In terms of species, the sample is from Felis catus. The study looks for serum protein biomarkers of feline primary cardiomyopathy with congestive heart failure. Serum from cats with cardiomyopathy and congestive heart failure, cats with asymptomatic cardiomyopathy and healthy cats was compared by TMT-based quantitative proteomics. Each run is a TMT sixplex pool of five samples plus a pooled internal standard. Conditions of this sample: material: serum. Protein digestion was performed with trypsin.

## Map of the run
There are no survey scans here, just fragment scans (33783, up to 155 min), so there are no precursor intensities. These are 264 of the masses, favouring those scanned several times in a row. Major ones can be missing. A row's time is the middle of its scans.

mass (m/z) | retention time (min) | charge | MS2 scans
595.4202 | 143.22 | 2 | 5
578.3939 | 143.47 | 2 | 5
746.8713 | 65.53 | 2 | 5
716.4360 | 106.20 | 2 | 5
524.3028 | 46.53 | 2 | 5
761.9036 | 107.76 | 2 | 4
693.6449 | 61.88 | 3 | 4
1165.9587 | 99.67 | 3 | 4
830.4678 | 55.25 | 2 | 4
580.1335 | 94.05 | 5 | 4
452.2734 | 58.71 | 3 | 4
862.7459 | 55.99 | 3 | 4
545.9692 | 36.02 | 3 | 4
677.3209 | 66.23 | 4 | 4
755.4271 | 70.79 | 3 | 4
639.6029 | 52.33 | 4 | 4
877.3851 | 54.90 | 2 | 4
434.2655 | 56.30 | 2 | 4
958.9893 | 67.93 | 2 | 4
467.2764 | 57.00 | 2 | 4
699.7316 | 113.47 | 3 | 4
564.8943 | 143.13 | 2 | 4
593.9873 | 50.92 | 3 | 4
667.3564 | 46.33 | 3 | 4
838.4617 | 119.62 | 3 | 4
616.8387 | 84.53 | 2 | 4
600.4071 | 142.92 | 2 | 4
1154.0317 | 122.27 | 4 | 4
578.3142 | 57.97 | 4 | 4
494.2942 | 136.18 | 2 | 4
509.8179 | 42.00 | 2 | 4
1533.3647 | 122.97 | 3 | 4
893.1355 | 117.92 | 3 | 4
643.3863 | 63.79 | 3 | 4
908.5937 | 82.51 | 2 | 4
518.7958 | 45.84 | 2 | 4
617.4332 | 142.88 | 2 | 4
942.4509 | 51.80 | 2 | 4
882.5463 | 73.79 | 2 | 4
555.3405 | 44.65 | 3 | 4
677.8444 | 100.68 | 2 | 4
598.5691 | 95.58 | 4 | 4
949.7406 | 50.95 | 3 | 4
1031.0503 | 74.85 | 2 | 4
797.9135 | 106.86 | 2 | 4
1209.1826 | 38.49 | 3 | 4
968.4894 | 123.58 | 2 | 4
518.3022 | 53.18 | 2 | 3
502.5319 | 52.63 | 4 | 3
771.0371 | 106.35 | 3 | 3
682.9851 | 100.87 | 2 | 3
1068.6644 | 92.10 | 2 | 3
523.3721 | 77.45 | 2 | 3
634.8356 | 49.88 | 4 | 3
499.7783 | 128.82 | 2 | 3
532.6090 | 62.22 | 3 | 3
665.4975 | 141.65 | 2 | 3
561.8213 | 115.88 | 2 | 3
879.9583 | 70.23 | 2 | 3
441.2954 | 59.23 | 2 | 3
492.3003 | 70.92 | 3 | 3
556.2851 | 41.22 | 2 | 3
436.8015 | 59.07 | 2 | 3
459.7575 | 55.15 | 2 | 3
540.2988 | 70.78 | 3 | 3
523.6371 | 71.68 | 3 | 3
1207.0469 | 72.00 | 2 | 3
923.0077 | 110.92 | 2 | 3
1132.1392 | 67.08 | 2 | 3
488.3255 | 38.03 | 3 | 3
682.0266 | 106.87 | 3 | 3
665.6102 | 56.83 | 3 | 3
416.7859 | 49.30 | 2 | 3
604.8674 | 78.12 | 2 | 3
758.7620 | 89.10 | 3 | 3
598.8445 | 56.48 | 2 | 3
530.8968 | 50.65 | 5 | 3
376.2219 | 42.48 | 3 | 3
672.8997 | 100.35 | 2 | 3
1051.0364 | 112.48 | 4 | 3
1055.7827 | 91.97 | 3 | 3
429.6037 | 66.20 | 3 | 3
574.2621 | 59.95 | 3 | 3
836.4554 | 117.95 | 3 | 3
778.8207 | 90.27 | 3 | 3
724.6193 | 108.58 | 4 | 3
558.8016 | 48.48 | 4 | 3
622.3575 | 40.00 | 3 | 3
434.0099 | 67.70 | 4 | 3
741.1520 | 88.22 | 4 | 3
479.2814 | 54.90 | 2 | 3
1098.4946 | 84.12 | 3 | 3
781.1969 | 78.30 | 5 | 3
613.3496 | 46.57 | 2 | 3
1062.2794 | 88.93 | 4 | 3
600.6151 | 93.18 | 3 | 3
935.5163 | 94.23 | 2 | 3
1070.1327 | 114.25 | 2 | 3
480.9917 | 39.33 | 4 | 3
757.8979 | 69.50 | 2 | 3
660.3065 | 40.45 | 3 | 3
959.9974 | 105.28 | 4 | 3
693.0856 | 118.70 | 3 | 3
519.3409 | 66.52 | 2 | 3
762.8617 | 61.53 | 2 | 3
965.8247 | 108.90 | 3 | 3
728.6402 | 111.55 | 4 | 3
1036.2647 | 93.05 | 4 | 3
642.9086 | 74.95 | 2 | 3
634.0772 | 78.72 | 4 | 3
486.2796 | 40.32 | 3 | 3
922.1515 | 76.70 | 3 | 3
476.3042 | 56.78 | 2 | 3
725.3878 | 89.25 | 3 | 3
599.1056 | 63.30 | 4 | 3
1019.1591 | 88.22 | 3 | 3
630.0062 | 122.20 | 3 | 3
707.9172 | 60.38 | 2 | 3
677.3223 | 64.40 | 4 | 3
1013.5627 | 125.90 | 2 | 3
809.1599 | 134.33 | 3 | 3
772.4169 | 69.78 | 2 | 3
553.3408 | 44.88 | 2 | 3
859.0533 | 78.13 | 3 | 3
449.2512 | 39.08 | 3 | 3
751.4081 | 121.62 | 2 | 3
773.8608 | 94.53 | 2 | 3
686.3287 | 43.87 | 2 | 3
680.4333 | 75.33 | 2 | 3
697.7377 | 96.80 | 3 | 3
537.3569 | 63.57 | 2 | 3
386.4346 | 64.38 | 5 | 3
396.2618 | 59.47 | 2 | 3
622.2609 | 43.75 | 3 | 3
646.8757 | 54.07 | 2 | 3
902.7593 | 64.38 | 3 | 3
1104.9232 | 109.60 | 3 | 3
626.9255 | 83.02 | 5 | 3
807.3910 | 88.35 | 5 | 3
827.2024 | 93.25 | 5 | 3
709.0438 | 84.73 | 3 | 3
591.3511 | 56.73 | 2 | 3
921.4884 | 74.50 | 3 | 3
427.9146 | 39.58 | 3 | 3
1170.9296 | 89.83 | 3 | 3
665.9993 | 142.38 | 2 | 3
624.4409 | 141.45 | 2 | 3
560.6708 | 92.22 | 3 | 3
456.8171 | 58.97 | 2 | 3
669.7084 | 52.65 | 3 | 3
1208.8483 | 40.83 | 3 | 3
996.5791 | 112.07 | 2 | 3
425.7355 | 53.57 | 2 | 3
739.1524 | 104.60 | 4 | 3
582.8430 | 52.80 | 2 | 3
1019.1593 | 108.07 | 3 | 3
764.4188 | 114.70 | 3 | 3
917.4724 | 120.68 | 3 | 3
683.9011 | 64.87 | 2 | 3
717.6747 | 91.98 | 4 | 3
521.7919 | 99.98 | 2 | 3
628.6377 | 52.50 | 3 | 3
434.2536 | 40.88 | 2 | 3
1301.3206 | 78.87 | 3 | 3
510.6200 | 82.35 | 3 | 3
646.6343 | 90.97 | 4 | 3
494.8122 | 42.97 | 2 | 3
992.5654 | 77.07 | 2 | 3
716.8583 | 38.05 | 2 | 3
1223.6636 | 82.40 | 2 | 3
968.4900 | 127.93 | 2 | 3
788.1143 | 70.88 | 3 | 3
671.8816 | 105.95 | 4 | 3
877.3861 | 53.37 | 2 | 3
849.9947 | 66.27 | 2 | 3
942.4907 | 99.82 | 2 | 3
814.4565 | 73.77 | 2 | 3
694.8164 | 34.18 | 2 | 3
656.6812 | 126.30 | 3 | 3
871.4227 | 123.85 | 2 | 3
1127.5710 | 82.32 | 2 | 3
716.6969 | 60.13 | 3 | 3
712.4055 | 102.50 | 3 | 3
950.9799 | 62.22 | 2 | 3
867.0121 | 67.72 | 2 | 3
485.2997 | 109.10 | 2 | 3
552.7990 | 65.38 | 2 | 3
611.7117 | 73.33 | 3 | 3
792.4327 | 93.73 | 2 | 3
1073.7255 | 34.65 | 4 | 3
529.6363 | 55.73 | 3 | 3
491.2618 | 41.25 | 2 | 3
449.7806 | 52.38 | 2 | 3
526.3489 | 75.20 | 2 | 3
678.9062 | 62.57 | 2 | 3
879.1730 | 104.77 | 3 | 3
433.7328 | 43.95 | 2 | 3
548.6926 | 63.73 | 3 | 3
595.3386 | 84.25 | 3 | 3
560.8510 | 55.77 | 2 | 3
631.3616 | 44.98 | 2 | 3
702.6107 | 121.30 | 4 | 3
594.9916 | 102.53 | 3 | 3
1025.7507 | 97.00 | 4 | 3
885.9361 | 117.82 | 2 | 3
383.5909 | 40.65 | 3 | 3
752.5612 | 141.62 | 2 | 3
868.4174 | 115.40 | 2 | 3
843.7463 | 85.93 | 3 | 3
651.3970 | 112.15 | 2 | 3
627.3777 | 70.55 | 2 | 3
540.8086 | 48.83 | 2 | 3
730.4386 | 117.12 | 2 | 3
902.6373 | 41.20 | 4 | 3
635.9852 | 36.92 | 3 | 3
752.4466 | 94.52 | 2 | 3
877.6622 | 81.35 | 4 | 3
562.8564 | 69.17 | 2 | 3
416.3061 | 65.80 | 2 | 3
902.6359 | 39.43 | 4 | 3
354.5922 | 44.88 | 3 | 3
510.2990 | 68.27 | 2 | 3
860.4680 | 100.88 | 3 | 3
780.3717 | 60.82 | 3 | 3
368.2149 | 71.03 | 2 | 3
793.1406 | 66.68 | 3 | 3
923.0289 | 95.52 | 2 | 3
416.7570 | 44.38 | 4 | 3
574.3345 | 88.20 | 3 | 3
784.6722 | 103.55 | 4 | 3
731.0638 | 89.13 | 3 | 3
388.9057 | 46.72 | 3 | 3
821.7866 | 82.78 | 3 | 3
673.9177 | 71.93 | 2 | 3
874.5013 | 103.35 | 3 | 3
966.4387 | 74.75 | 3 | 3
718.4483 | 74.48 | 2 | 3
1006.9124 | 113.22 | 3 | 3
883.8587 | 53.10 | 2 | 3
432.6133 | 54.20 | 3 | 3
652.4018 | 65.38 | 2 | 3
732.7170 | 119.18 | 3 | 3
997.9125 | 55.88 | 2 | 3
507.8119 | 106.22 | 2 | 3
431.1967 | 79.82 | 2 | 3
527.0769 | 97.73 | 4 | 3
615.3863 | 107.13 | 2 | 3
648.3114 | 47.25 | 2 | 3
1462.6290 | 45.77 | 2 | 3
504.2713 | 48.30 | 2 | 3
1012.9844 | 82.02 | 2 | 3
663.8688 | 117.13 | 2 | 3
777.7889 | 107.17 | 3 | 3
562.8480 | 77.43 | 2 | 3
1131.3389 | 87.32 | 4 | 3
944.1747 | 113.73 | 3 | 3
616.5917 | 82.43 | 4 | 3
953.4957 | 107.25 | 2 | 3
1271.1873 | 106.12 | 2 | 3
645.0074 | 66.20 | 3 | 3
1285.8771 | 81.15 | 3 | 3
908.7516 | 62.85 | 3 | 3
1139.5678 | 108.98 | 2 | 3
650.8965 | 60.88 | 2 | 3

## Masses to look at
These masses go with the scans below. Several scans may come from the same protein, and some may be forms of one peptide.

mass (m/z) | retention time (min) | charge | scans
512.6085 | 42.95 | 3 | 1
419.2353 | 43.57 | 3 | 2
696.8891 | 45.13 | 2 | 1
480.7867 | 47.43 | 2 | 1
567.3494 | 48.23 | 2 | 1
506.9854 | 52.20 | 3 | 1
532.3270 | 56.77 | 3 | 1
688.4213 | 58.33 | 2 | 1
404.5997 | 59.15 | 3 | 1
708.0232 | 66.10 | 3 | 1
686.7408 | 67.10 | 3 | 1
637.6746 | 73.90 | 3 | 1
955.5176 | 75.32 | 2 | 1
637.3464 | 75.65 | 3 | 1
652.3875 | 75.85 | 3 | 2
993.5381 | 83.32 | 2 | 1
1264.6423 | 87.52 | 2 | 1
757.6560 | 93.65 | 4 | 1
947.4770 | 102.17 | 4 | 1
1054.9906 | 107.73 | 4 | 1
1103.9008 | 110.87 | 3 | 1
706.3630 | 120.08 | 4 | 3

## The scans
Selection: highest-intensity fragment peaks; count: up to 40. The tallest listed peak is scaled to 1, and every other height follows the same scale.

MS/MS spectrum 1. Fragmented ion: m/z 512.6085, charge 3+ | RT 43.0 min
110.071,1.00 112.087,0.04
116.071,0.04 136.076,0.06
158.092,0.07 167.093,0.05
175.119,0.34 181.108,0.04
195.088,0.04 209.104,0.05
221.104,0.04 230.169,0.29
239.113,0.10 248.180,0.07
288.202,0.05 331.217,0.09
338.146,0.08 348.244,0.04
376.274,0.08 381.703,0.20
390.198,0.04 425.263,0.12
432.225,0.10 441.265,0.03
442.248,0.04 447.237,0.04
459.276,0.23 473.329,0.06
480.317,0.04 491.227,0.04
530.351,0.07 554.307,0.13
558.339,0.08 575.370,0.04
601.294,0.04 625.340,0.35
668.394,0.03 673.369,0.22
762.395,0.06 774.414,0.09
Fragment matches:
- 110.071: imm(H)
- 625.340: y_5
- 175.119: y_1
- 230.169: tag ion
- 459.276: b_2
- 673.369: b_4
- 381.703: y_6++
- 554.307: y_4
- 425.263: y_3
- 432.225: y_7++
- 239.113: int(TH)
- 774.414: b_5
- 331.217: b_1
- 558.339: b_3
- 338.146: int(HAE)
- 158.092: y_1-NH3
- 530.351: a_3
- 762.395: y_6
- 209.104: int(HA)
- 288.202: y_2
- 221.104: int(TH-H2O)
- 447.237: b_6-H2O++
- 442.248: b_2-NH3
- 112.087: imm(R-NH3)
- 181.108: int(HA-CO)
- 441.265: b_2-H2O
Leading candidate: (tmt)-TQVN(deam)THAEHLR
Confidence in the match: 0.99
From: Apolipoprotein A-IV (APOA4, M3W955)

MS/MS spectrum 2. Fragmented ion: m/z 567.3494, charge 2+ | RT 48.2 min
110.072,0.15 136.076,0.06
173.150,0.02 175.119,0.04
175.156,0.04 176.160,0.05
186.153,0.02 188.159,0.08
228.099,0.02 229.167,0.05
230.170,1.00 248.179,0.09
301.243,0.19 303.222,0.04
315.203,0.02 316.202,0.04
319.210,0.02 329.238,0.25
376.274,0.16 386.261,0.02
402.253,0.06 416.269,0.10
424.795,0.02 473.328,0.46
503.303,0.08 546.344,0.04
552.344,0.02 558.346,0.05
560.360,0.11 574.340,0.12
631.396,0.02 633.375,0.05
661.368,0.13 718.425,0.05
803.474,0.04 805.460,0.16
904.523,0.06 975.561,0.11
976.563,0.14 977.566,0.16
Fragment matches:
- 230.170: tag ion
- 473.328: y_2
- 329.238: b_1
- 301.243: a_1
- 805.460: y_6
- 376.274: y_1
- 661.368: b_5
- 574.340: b_4
- 560.360: y_3
- 416.269: b_2
- 718.425: y_5
- 558.346: prec-H2O++
- 633.375: a_5
- 546.344: a_4
Leading candidate: (tmt)-VSASSPK(tmt)
Confidence in the match: 0.85
Alternatives: (tmt)-VSSASPK(tmt), 0.10
From: C2H2-type domain-containing protein (PHF20, A0ABI7ZPM5)

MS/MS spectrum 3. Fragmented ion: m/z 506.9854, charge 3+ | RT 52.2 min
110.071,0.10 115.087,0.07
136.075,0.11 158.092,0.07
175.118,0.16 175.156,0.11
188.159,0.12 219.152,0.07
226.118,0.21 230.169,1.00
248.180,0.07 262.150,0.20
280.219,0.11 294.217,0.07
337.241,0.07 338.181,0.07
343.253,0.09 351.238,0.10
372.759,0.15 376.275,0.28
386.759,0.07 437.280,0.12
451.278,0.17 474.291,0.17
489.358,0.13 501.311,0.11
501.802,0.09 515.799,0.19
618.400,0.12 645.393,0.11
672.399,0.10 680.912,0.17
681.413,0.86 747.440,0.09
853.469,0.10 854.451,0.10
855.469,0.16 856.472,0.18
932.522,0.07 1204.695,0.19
Fragment matches:
- 230.169: tag ion
- 376.275: y_1
- 515.799: b_5++
- 451.278: b_4++
- 489.358: y_2
- 618.400: y_3
- 501.311: prec-NH3+++
- 351.238: b_2++
- 747.440: y_4
- 932.522: y_6
- 294.217: b_1++
- 386.759: b_3++
Leading candidate: (tmt)-K(tmt)NAEELK(tmt)
Confidence in the match: 0.99
From: Apolipoprotein A-IV (APOA4, M3W955)

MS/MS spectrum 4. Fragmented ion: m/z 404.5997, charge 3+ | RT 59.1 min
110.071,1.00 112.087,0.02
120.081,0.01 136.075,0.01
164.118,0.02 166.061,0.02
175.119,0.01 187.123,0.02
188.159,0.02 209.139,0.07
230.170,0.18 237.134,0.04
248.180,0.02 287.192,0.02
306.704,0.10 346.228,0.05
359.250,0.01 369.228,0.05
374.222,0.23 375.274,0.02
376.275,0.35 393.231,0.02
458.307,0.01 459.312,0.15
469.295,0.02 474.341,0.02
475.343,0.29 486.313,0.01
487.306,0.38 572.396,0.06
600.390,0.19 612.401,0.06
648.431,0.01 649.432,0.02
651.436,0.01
Fragment matches:
- 110.071: imm(H)
- 487.306: b_3
- 376.275: y_1
- 475.343: y_2
- 374.222: b_2
- 600.390: b_4
- 230.170: tag ion
- 459.312: a_3
- 306.704: y_3++
- 209.139: int(HV-CO)
- 612.401: y_3
- 572.396: a_4
- 346.228: a_2
- 369.228: b_5++
- 237.134: int(HV)
- 287.192: b_1
- 469.295: b_3-H2O
- 359.250: y_1-NH3
Leading candidate: (tmt)-GSLIHVK(tmt)
Confidence in the match: 0.98
From: Carboxylic ester hydrolase (CES2, A0ABI7W7D5)

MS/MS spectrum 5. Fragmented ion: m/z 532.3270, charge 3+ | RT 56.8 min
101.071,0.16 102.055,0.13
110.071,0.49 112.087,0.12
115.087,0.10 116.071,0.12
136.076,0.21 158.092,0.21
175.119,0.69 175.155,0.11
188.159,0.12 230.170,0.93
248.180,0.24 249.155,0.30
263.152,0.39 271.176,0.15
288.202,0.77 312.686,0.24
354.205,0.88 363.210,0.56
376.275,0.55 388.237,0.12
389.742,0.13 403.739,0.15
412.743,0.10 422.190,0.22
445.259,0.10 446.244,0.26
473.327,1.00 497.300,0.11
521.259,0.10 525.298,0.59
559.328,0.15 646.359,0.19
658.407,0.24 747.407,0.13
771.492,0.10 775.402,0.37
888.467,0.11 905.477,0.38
Fragment matches:
- 473.327: y_2
- 230.170: tag ion
- 354.205: b_5-H2O++
- 525.298: b_3
- 363.210: b_5++
- 376.275: y_1
- 110.071: imm(H)
- 263.152: b_3++
- 658.407: y_4
- 101.071: imm(Q)
- 403.739: b_6-H2O++
- 388.237: b_2
- 497.300: a_3
- 771.492: y_5
- 412.743: b_6++
Leading candidate: (tmt)-GTHLSVLGQPK(tmt)
Confidence in the match: 0.99
From: Ig lambda variable (A0A291NH97)

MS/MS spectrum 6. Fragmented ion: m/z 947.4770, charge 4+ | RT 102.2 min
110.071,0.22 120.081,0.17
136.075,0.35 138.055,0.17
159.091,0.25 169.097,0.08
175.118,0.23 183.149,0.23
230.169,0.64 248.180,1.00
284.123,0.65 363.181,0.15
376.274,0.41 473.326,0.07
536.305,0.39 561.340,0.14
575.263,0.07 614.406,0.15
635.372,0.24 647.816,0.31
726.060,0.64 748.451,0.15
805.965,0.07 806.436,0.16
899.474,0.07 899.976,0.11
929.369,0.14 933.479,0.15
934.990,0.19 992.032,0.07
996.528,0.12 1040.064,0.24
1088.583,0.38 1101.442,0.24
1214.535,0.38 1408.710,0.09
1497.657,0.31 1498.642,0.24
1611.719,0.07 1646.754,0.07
Fragment matches: nothing assigned
Leading candidate: no reliable match

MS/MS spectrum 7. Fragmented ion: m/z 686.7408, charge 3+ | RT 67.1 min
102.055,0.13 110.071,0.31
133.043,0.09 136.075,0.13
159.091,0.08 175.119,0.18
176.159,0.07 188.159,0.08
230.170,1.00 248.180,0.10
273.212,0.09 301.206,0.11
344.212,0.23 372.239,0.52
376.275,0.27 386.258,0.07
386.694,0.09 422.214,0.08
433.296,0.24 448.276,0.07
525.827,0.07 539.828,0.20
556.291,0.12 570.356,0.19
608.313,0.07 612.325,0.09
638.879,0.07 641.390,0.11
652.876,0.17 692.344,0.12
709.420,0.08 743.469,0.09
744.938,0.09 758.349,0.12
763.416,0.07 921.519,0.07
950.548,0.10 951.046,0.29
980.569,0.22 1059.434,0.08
Fragment matches:
- 230.170: tag ion
- 110.071: imm(H)
- 376.275: y_1
- 433.296: y_2
- 980.569: y_7
- 539.828: b_5++
- 570.356: y_3
- 652.876: b_7++
- 102.055: imm(E)
- 301.206: b_1
- 641.390: y_4
- 744.938: b_9++
- 273.212: a_1
- 133.043: imm(C(cam))
- 709.420: b_8++
- 448.276: b_2
- 608.313: b_3
Leading candidate: (tmt)-AFC(cam)LK(tmt)PEIAHGK(tmt)
Confidence in the match: 0.75

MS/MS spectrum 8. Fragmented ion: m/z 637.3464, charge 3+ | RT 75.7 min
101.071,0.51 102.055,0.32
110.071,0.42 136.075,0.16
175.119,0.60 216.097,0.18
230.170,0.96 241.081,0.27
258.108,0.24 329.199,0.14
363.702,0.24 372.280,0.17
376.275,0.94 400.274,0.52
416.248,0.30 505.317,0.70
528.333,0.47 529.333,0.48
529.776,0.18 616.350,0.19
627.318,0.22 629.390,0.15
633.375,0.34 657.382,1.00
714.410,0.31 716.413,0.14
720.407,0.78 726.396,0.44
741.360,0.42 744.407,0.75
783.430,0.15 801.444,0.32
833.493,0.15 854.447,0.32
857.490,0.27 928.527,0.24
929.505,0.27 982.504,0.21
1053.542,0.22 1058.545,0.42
Fragment matches:
- 230.170: tag ion
- 744.407: b_5
- 175.119: y_1
- 400.274: b_2
- 101.071: imm(Q)
- 528.333: b_3
- 726.396: b_5-H2O
- 110.071: imm(H)
- 741.360: y_6
- 102.055: imm(E)
- 854.447: y_7
- 857.490: b_6
- 928.527: b_7
- 258.108: int(QE)
- 1053.542: y_9
- 627.318: y_5
- 982.504: y_8
- 372.280: a_2
- 716.413: a_5
Leading candidate: (tmt)-GLQESLAQLNSHLDR
Confidence in the match: 0.99
From: Apolipoprotein A-IV (APOA4, M3W955)

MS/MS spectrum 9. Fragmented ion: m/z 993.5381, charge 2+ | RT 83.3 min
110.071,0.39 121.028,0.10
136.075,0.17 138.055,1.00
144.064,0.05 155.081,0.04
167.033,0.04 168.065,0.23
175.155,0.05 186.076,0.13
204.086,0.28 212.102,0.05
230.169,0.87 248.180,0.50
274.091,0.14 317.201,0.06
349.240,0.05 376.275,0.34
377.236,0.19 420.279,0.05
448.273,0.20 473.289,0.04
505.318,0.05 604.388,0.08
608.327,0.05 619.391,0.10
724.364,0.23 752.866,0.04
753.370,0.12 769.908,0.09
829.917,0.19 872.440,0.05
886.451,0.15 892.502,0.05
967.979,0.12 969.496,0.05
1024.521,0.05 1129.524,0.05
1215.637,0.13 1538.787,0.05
Fragment matches:
- 230.169: tag ion
- 376.275: y_1
- 448.273: b_2
- 377.236: b_1
- 1215.637: y_9
- 619.391: y_4
- 769.908: y_12++
- 420.279: a_2
- 608.327: y_9++
- 349.240: a_1
- 892.502: y_6
- 1538.787: y_12
Leading candidate: (tmt)-FAPPEPPESWSGVK(tmt)
Confidence in the match: 0.85
From: Carboxylic ester hydrolase (CES2, A0ABI7W7D5)

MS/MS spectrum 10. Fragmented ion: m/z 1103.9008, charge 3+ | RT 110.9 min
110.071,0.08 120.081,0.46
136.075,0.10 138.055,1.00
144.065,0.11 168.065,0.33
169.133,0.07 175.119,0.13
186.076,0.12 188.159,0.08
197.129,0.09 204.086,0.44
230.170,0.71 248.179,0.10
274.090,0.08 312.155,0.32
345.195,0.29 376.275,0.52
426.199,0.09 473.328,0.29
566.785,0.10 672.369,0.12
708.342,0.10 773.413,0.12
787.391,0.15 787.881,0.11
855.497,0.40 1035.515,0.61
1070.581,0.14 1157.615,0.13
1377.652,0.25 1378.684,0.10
Fragment matches:
- 230.170: tag ion
- 1035.515: b_7
- 120.081: imm(F)
- 855.497: y_7
- 312.155: int(DPV)
- 1070.581: y_10
- 175.119: y_1
- 1157.615: y_11
- 773.413: b_5
- 672.369: b_4
Leading candidate: (tmt)-EELATFDPVDNIVFNM(ox)ASGSAPTQLQLR as its M+1 isotope
Confidence in the match: 0.85
From: Apolipoprotein M (APOM, A0ABI7ZGX9)

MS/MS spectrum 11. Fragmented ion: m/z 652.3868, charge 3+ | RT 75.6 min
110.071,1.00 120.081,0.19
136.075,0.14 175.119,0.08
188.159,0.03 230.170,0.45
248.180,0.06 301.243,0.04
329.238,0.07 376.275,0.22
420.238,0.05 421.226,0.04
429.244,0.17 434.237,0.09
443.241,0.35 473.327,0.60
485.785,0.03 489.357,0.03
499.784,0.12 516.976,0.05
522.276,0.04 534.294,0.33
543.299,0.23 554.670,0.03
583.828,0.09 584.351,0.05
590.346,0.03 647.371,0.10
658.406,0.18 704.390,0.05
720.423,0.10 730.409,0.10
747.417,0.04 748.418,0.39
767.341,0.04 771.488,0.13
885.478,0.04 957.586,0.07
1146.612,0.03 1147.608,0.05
Compared with scan 5, this peptide measures about 360.18 Da heavier. The peaks in common include scan 5's y_1, y_2, y_4 and y_5. Shifted by that mass, divided by the ion's charge: scan 5's b_2 to 748.418 (b_6 here), b_3 to 885.478 (b_7 here), b_3++ to 443.241 (b_7++ here), b_5++ to 543.299 (b_9++ here).
Fragment matches:
- 110.071: imm(H)
- 473.327: y_2
- 230.170: tag ion
- 748.418: b_6
- 443.241: b_7++
- 534.294: b_9-H2O++
- 543.299: b_9++
- 376.275: y_1
- 120.081: imm(F)
- 658.406: y_4
- 771.488: y_5
- 499.784: b_8++
- 720.423: a_6
- 647.371: b_5
- 730.409: b_6-H2O
- 583.828: b_10-H2O++
- 434.237: b_7-H2O++
- 329.238: b_1
- 957.586: y_7
- 885.478: b_7
- 301.243: a_1
- 590.346: b_4
Leading candidate: (tmt)-VFGGGTHLSVLGQPK(tmt)
Confidence in the match: 0.99
From: Ig lambda variable (A0A291NH97)

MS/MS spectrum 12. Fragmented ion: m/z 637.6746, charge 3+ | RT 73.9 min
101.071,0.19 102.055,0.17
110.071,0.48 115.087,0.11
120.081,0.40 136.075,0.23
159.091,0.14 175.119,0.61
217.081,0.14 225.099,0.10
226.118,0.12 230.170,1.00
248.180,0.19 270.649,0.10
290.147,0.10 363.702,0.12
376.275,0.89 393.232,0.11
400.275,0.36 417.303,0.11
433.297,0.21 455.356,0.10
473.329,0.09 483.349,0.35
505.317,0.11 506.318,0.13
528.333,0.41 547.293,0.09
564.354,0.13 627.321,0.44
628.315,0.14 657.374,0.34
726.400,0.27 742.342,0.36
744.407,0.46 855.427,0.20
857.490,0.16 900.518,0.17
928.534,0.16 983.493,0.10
Compared with scan 8, this peptide measures about 0.98 Da heavier. Shared peaks include that scan's b_2, b_3, b_5, b_6, b_7, y_1 and y_5. Moved by the same mass: that scan's y_6 to 742.342, y_7 to 855.427, y_8 to 983.493.
Fragment matches:
- 230.170: tag ion
- 175.119: y_1
- 110.071: imm(H)
- 744.407: b_5
- 627.321: y_5
- 528.333: b_3
- 742.342: y_6
- 400.275: b_2
- 657.374: b_4
- 726.400: b_5-H2O
- 855.427: y_7
- 101.071: imm(Q)
- 102.055: imm(E)
- 857.490: b_6
- 928.534: b_7
- 217.081: int(ES)
- 983.493: y_8
- 270.649: y_4++
- 225.099: int(SH)
- 290.147: y_2
Leading candidate: (tmt)-GLQESLAQLN(deam)SHLDR
Confidence in the match: 0.99
From: Apolipoprotein A-IV (APOA4, M3W955)

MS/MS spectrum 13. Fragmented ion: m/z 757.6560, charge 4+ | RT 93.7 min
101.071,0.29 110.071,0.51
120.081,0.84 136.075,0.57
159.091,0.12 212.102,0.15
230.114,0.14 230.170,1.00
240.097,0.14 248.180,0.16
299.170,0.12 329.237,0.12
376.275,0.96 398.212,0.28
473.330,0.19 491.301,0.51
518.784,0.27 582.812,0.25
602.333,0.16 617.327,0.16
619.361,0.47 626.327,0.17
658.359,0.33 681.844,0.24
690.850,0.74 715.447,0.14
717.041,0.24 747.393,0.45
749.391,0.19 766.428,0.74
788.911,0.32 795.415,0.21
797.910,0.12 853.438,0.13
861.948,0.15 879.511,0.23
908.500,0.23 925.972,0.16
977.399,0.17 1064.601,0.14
Fragment matches:
- 230.170: tag ion
- 376.275: y_1
- 120.081: imm(F)
- 766.428: y_4
- 690.850: b_10++
- 491.301: y_2
- 110.071: imm(H)
- 619.361: y_3
- 747.393: b_11++
- 658.359: b_4
- 788.911: b_12-H2O++
- 101.071: imm(Q)
- 398.212: b_5++
- 518.784: b_7++
- 582.812: b_8++
- 681.844: b_10-H2O++
- 908.500: b_6
- 879.511: y_5
- 795.415: b_5
- 626.327: b_9++
- 602.333: y_3-NH3
- 617.327: b_9-H2O++
- 925.972: b_14++
- 861.948: b_13++
- 212.102: int(TQ-H2O)
- 230.114: int(TQ)
- 853.438: b_13-NH3++
- 797.910: b_12++
- 299.170: int(LNA)
Leading candidate: (tmt)-EAVEHLQQSELTQQLNALFQDK(tmt)
Confidence in the match: 0.99
From: Apolipoprotein A-IV (APOA4, M3W955)

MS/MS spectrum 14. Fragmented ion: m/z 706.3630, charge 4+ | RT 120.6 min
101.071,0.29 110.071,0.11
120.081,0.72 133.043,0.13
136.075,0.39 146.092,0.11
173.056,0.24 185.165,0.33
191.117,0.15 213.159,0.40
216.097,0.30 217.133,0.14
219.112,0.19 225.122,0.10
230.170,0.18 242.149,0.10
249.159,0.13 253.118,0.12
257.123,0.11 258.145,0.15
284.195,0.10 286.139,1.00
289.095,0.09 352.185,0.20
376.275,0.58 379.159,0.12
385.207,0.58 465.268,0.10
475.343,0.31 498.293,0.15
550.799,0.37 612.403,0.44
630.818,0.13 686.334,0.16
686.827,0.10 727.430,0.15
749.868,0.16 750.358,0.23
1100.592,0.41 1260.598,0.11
Fragment matches: nothing assigned
Leading candidate: unassigned

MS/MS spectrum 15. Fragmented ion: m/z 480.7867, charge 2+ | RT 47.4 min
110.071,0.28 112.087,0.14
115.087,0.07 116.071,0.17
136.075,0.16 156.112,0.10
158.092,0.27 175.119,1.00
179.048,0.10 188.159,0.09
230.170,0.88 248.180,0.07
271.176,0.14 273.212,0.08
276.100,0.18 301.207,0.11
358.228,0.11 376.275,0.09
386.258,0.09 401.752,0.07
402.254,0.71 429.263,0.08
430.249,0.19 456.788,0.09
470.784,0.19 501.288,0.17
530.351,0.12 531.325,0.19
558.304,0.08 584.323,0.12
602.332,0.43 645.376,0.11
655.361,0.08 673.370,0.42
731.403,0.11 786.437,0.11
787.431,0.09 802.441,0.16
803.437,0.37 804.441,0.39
Fragment matches:
- 175.119: y_1
- 230.170: tag ion
- 402.254: a_2
- 602.332: b_4
- 673.370: b_5
- 158.092: y_1-NH3
- 430.249: b_2
- 531.325: y_5
- 501.288: b_3
- 112.087: imm(R-NH3)
- 271.176: y_2-NH3
- 584.323: b_4-H2O
- 645.376: a_5
- 301.207: b_1
- 655.361: b_5-H2O
- 273.212: a_1
Leading candidate: (tmt)-AEATALR
Confidence in the match: 0.99
From: Complement C8 gamma chain (C8G, A0ABI8AH58)

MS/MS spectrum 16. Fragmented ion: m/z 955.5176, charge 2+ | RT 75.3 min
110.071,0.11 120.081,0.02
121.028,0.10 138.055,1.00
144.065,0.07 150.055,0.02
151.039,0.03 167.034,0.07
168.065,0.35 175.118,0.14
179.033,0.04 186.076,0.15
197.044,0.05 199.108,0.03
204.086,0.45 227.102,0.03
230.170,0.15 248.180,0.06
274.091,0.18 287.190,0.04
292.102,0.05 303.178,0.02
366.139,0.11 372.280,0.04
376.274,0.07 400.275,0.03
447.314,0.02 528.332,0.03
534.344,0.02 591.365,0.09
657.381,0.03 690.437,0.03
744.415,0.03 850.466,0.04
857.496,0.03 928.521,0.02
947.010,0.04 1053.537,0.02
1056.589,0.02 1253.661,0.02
Same neutral mass as scan 8, in a different charge state and at about the same time. Recurring here: scan 8's b_2, b_3, b_5, b_6, b_7, y_1 and y_9.
Fragment matches:
- 230.170: tag ion
- 175.118: y_1
- 110.071: imm(H)
- 947.010: prec-NH3++
- 287.190: b_1
- 372.280: a_2
- 400.275: b_2
- 528.332: b_3
- 857.496: b_6
- 744.415: b_5
- 657.381: b_4
- 1253.661: y_11
- 1053.537: y_9
- 1056.589: b_8
- 928.521: b_7
Leading candidate: (tmt)-GLQESLAQLNSHLDR
Confidence in the match: 0.99
From: Apolipoprotein A-IV (APOA4, M3W955)

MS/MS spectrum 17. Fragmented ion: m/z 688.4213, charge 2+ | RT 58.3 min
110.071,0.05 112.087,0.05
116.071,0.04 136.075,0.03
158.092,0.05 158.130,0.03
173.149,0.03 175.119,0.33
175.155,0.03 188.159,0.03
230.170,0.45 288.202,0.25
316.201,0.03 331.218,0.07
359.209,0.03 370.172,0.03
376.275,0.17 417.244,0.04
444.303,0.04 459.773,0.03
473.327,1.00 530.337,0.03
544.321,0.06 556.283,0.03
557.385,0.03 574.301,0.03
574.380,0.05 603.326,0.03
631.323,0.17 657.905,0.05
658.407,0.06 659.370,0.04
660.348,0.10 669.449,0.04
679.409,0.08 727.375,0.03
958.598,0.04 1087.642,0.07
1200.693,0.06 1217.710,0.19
Fragment matches:
- 230.170: tag ion
- 175.119: y_1
- 288.202: y_2
- 679.409: prec-NH3++
- 1087.642: b_5
- 544.321: b_5++
- 158.092: y_1-NH3
- 112.087: imm(R-NH3)
- 958.598: b_4
- 417.244: y_3
- 659.370: y_5
Leading candidate: (tmt)-K(tmt)ELEELR as its M+1 isotope
Confidence in the match: 0.95
From: Apolipoprotein A-IV (APOA4, M3W955)

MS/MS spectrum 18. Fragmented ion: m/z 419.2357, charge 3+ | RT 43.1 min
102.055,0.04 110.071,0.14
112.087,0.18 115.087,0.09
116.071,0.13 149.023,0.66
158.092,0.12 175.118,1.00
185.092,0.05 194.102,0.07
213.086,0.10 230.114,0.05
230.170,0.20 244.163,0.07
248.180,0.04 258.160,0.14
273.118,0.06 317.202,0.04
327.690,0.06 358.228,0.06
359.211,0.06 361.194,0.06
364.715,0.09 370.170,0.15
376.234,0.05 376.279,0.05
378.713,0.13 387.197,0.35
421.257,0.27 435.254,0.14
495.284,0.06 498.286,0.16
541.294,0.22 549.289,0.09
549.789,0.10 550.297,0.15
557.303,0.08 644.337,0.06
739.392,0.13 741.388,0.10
Fragment matches:
- 175.118: y_1
- 387.197: y_3
- 541.294: b_8++
- 230.170: tag ion
- 112.087: imm(R-NH3)
- 498.286: b_2-NH3
- 370.170: y_3-NH3
- 435.254: b_6++
- 258.160: b_2++
- 378.713: b_5++
- 739.392: b_5-NH3
- 158.092: y_1-NH3
- 213.086: int(PD)
- 741.388: y_7
- 557.303: y_5
- 194.102: y_3++
- 359.211: b_1
- 273.118: y_2-NH3
- 644.337: y_6
- 185.092: int(PS)
- 102.055: imm(E)
Leading candidate: (tmt)-ERPSGIPDR
Confidence in the match: 0.99
From: Ig lambda variable (A0A291NH97)

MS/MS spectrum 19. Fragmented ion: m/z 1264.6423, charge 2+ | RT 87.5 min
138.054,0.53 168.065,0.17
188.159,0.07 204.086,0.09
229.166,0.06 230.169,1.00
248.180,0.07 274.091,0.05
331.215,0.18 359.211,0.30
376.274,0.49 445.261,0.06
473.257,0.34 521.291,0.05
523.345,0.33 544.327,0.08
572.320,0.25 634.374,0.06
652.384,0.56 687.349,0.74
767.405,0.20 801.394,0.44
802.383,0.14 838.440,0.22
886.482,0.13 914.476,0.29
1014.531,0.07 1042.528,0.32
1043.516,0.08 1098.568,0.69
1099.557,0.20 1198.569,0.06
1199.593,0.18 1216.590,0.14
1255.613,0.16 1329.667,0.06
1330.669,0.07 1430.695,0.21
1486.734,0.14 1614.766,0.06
Fragment matches:
- 230.169: tag ion
- 687.349: b_4
- 1098.568: y_7
- 652.384: y_3
- 376.274: y_1
- 801.394: b_5
- 473.257: b_2
- 523.345: y_2
- 1042.528: b_7
- 359.211: b_1
- 914.476: b_6
- 572.320: b_3
- 838.440: y_5
- 767.405: y_4
- 331.215: a_1
- 1199.593: y_8
- 1255.613: prec-H2O++
- 1486.734: y_11
- 1216.590: b_9
- 886.482: a_6
- 544.327: a_3
- 1014.531: a_7
- 1330.669: b_10 isotope
- 634.374: y_3-H2O
- 445.261: a_2
- 1329.667: b_10
- 1198.569: b_9-H2O
Leading candidate: (tmt)-ENVDNLQSSLTPYADEFK(tmt)
Confidence in the match: 0.99
From: Apolipoprotein A-IV (APOA4, M3W955)

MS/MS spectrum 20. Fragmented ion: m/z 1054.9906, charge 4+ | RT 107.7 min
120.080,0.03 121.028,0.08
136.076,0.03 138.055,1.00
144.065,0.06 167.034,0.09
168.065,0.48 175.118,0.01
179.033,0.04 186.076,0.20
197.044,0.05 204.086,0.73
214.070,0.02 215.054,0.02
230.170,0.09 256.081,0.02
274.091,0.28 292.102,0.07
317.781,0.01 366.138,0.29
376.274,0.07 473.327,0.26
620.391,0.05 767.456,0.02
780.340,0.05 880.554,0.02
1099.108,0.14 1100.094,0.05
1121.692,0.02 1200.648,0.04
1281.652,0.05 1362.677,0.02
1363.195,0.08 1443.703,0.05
Fragment matches:
- 138.055: HexNAc fragment oxonium
- 204.086: HexNAc oxonium
- 168.065: HexNAc-2H2O oxonium
- 366.138: HexHexNAc oxonium
- 473.327: y_2
- 186.076: HexNAc-H2O oxonium
- 1099.108: Y1++
- 230.170: tag ion
- 376.274: y_1
- 144.065: HexNAc fragment oxonium
- 620.391: y_3
- 1443.703: Y5++
- 1281.652: Y3++
- 1200.648: Y2++
- 120.080: imm(F)
- 1362.677: Y4++
- 767.456: y_4
- 1121.692: y_7
- 880.554: y_5
Leading candidate: (tmt)-ANLTEDQILFFPK(tmt) with an N-glycan of about 2223 Da, composition not settled
Confidence in the match: 0.90
From: Complement C8 gamma chain (C8G, A0ABI8AH58)

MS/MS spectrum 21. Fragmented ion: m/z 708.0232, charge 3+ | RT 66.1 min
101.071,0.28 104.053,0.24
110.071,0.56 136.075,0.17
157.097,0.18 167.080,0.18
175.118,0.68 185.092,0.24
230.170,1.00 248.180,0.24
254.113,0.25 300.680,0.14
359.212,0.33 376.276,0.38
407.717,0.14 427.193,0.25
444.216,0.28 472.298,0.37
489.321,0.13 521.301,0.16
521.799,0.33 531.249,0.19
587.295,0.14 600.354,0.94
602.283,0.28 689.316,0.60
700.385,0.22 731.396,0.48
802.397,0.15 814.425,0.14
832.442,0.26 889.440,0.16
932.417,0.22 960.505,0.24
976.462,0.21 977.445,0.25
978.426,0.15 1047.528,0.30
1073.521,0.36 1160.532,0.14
Fragment matches:
- 230.170: tag ion
- 600.354: b_3
- 175.118: y_1
- 689.316: y_7
- 731.396: b_4
- 472.298: b_2
- 1073.521: y_11
- 359.212: b_1
- 1047.528: b_7
- 444.216: y_4
- 101.071: imm(Q)
- 602.283: y_6
- 832.442: b_5
- 427.193: y_4-NH3
- 185.092: int(SP)
- 104.053: imm(M)
- 960.505: b_6
- 976.462: y_10
- 531.249: y_5
- 157.097: int(SP-CO)
- 167.080: int(SP-H2O)
- 889.440: y_9
- 802.397: y_8
- 1160.532: y_12
- 814.425: b_5-H2O
Leading candidate: (tmt)-EIQMTQSPSSLSASPGDR as its M+2 isotope
Confidence in the match: 0.99
From: Ig-like domain-containing protein (A0ABI7VYA7)

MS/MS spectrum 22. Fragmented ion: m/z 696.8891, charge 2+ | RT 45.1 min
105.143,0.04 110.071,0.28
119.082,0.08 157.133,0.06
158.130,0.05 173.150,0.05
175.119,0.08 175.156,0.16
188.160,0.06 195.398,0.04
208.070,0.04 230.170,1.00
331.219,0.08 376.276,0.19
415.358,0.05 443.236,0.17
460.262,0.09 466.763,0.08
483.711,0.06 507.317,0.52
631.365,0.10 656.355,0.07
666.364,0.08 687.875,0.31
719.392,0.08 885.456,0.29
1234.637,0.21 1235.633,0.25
Fragment matches:
- 230.170: tag ion
- 507.317: y_2
- 687.875: prec-NH3++
- 885.456: b_6
- 376.276: y_1
- 443.236: b_6++
- 460.262: b_2
- 331.219: b_1
- 719.392: y_4
- 466.763: y_6++
- 656.355: b_4-NH3
Leading candidate: (tmt)-TEGRPDMK(tmt) as its M+1 isotope
Confidence in the match: 0.99
From: Apolipoprotein M (APOM, A0ABI7ZGX9)

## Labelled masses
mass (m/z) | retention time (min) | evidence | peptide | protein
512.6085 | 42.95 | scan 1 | (tmt)-TQVN(deam)THAEHLR | APOA4
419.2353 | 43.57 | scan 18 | (tmt)-ERPSGIPDR | Ig lambda variable (A0A291NH97)
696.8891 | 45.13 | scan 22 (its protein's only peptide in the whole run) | (tmt)-TEGRPDMK(tmt) as its M+1 isotope | APOM (rests on one peptide)
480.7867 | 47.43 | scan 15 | (tmt)-AEATALR | C8G
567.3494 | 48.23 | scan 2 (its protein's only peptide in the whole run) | (tmt)-VSASSPK(tmt) | PHF20 (rests on one peptide)
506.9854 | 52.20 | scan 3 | (tmt)-K(tmt)NAEELK(tmt) | APOA4
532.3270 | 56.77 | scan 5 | (tmt)-GTHLSVLGQPK(tmt) | Ig lambda variable (A0A291NH97)
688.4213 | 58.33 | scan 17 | (tmt)-K(tmt)ELEELR as its M+1 isotope | APOA4
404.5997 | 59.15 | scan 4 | (tmt)-GSLIHVK(tmt) | CES2
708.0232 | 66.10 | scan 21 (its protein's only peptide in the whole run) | (tmt)-EIQMTQSPSSLSASPGDR as its M+2 isotope | Ig-like domain-containing protein (A0ABI7VYA7) (rests on one peptide)
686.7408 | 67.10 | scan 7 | (tmt)-AFC(cam)LK(tmt)PEIAHGK(tmt) (uncertain) | -
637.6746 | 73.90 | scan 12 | (tmt)-GLQESLAQLN(deam)SHLDR | APOA4
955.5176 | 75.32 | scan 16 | (tmt)-GLQESLAQLNSHLDR | APOA4
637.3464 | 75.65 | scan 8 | (tmt)-GLQESLAQLNSHLDR | APOA4
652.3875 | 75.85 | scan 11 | (tmt)-VFGGGTHLSVLGQPK(tmt) | Ig lambda variable (A0A291NH97)
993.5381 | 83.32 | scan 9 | (tmt)-FAPPEPPESWSGVK(tmt) | CES2
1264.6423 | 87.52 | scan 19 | (tmt)-ENVDNLQSSLTPYADEFK(tmt) | APOA4
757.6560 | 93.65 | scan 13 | (tmt)-EAVEHLQQSELTQQLNALFQDK(tmt) | APOA4
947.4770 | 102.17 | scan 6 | unknown | -
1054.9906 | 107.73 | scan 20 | (tmt)-ANLTEDQILFFPK(tmt) plus an N-glycan near 2223 Da; its composition is open | C8G
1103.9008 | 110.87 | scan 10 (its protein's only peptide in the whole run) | (tmt)-EELATFDPVDNIVFNM(ox)ASGSAPTQLQLR as its M+1 isotope | APOM (rests on one peptide)
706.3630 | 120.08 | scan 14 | unknown | -

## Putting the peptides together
- Scans 1, 3, 8, 12, 13, 16, 17 and 19: 6 peptides of Apolipoprotein A-IV (APOA4, M3W955). These scans cover residues 44-65, 104-110, 144-154, 170-187, 247-253 and 284-298 of its 382 residues.
- Scans 4 and 9: 2 peptides of Carboxylic ester hydrolase (CES2, A0ABI7W7D5). These scans cover residues 62-68 and 92-105 of its 611 residues.
- Scans 5, 11 and 18: 3 peptides of Ig lambda variable (A0A291NH97). These scans cover residues 71-79 and 116-130 of its 188 residues.
- Scans 10 and 22: 2 peptides of Apolipoprotein M (APOM, A0ABI7ZGX9). These scans cover residues 55-82 and 110-117 of its 185 residues.
- Scans 15 and 20: 2 peptides of Complement C8 gamma chain (C8G, A0ABI8AH58). These scans cover residues 135-141 and 237-249 of its 267 residues.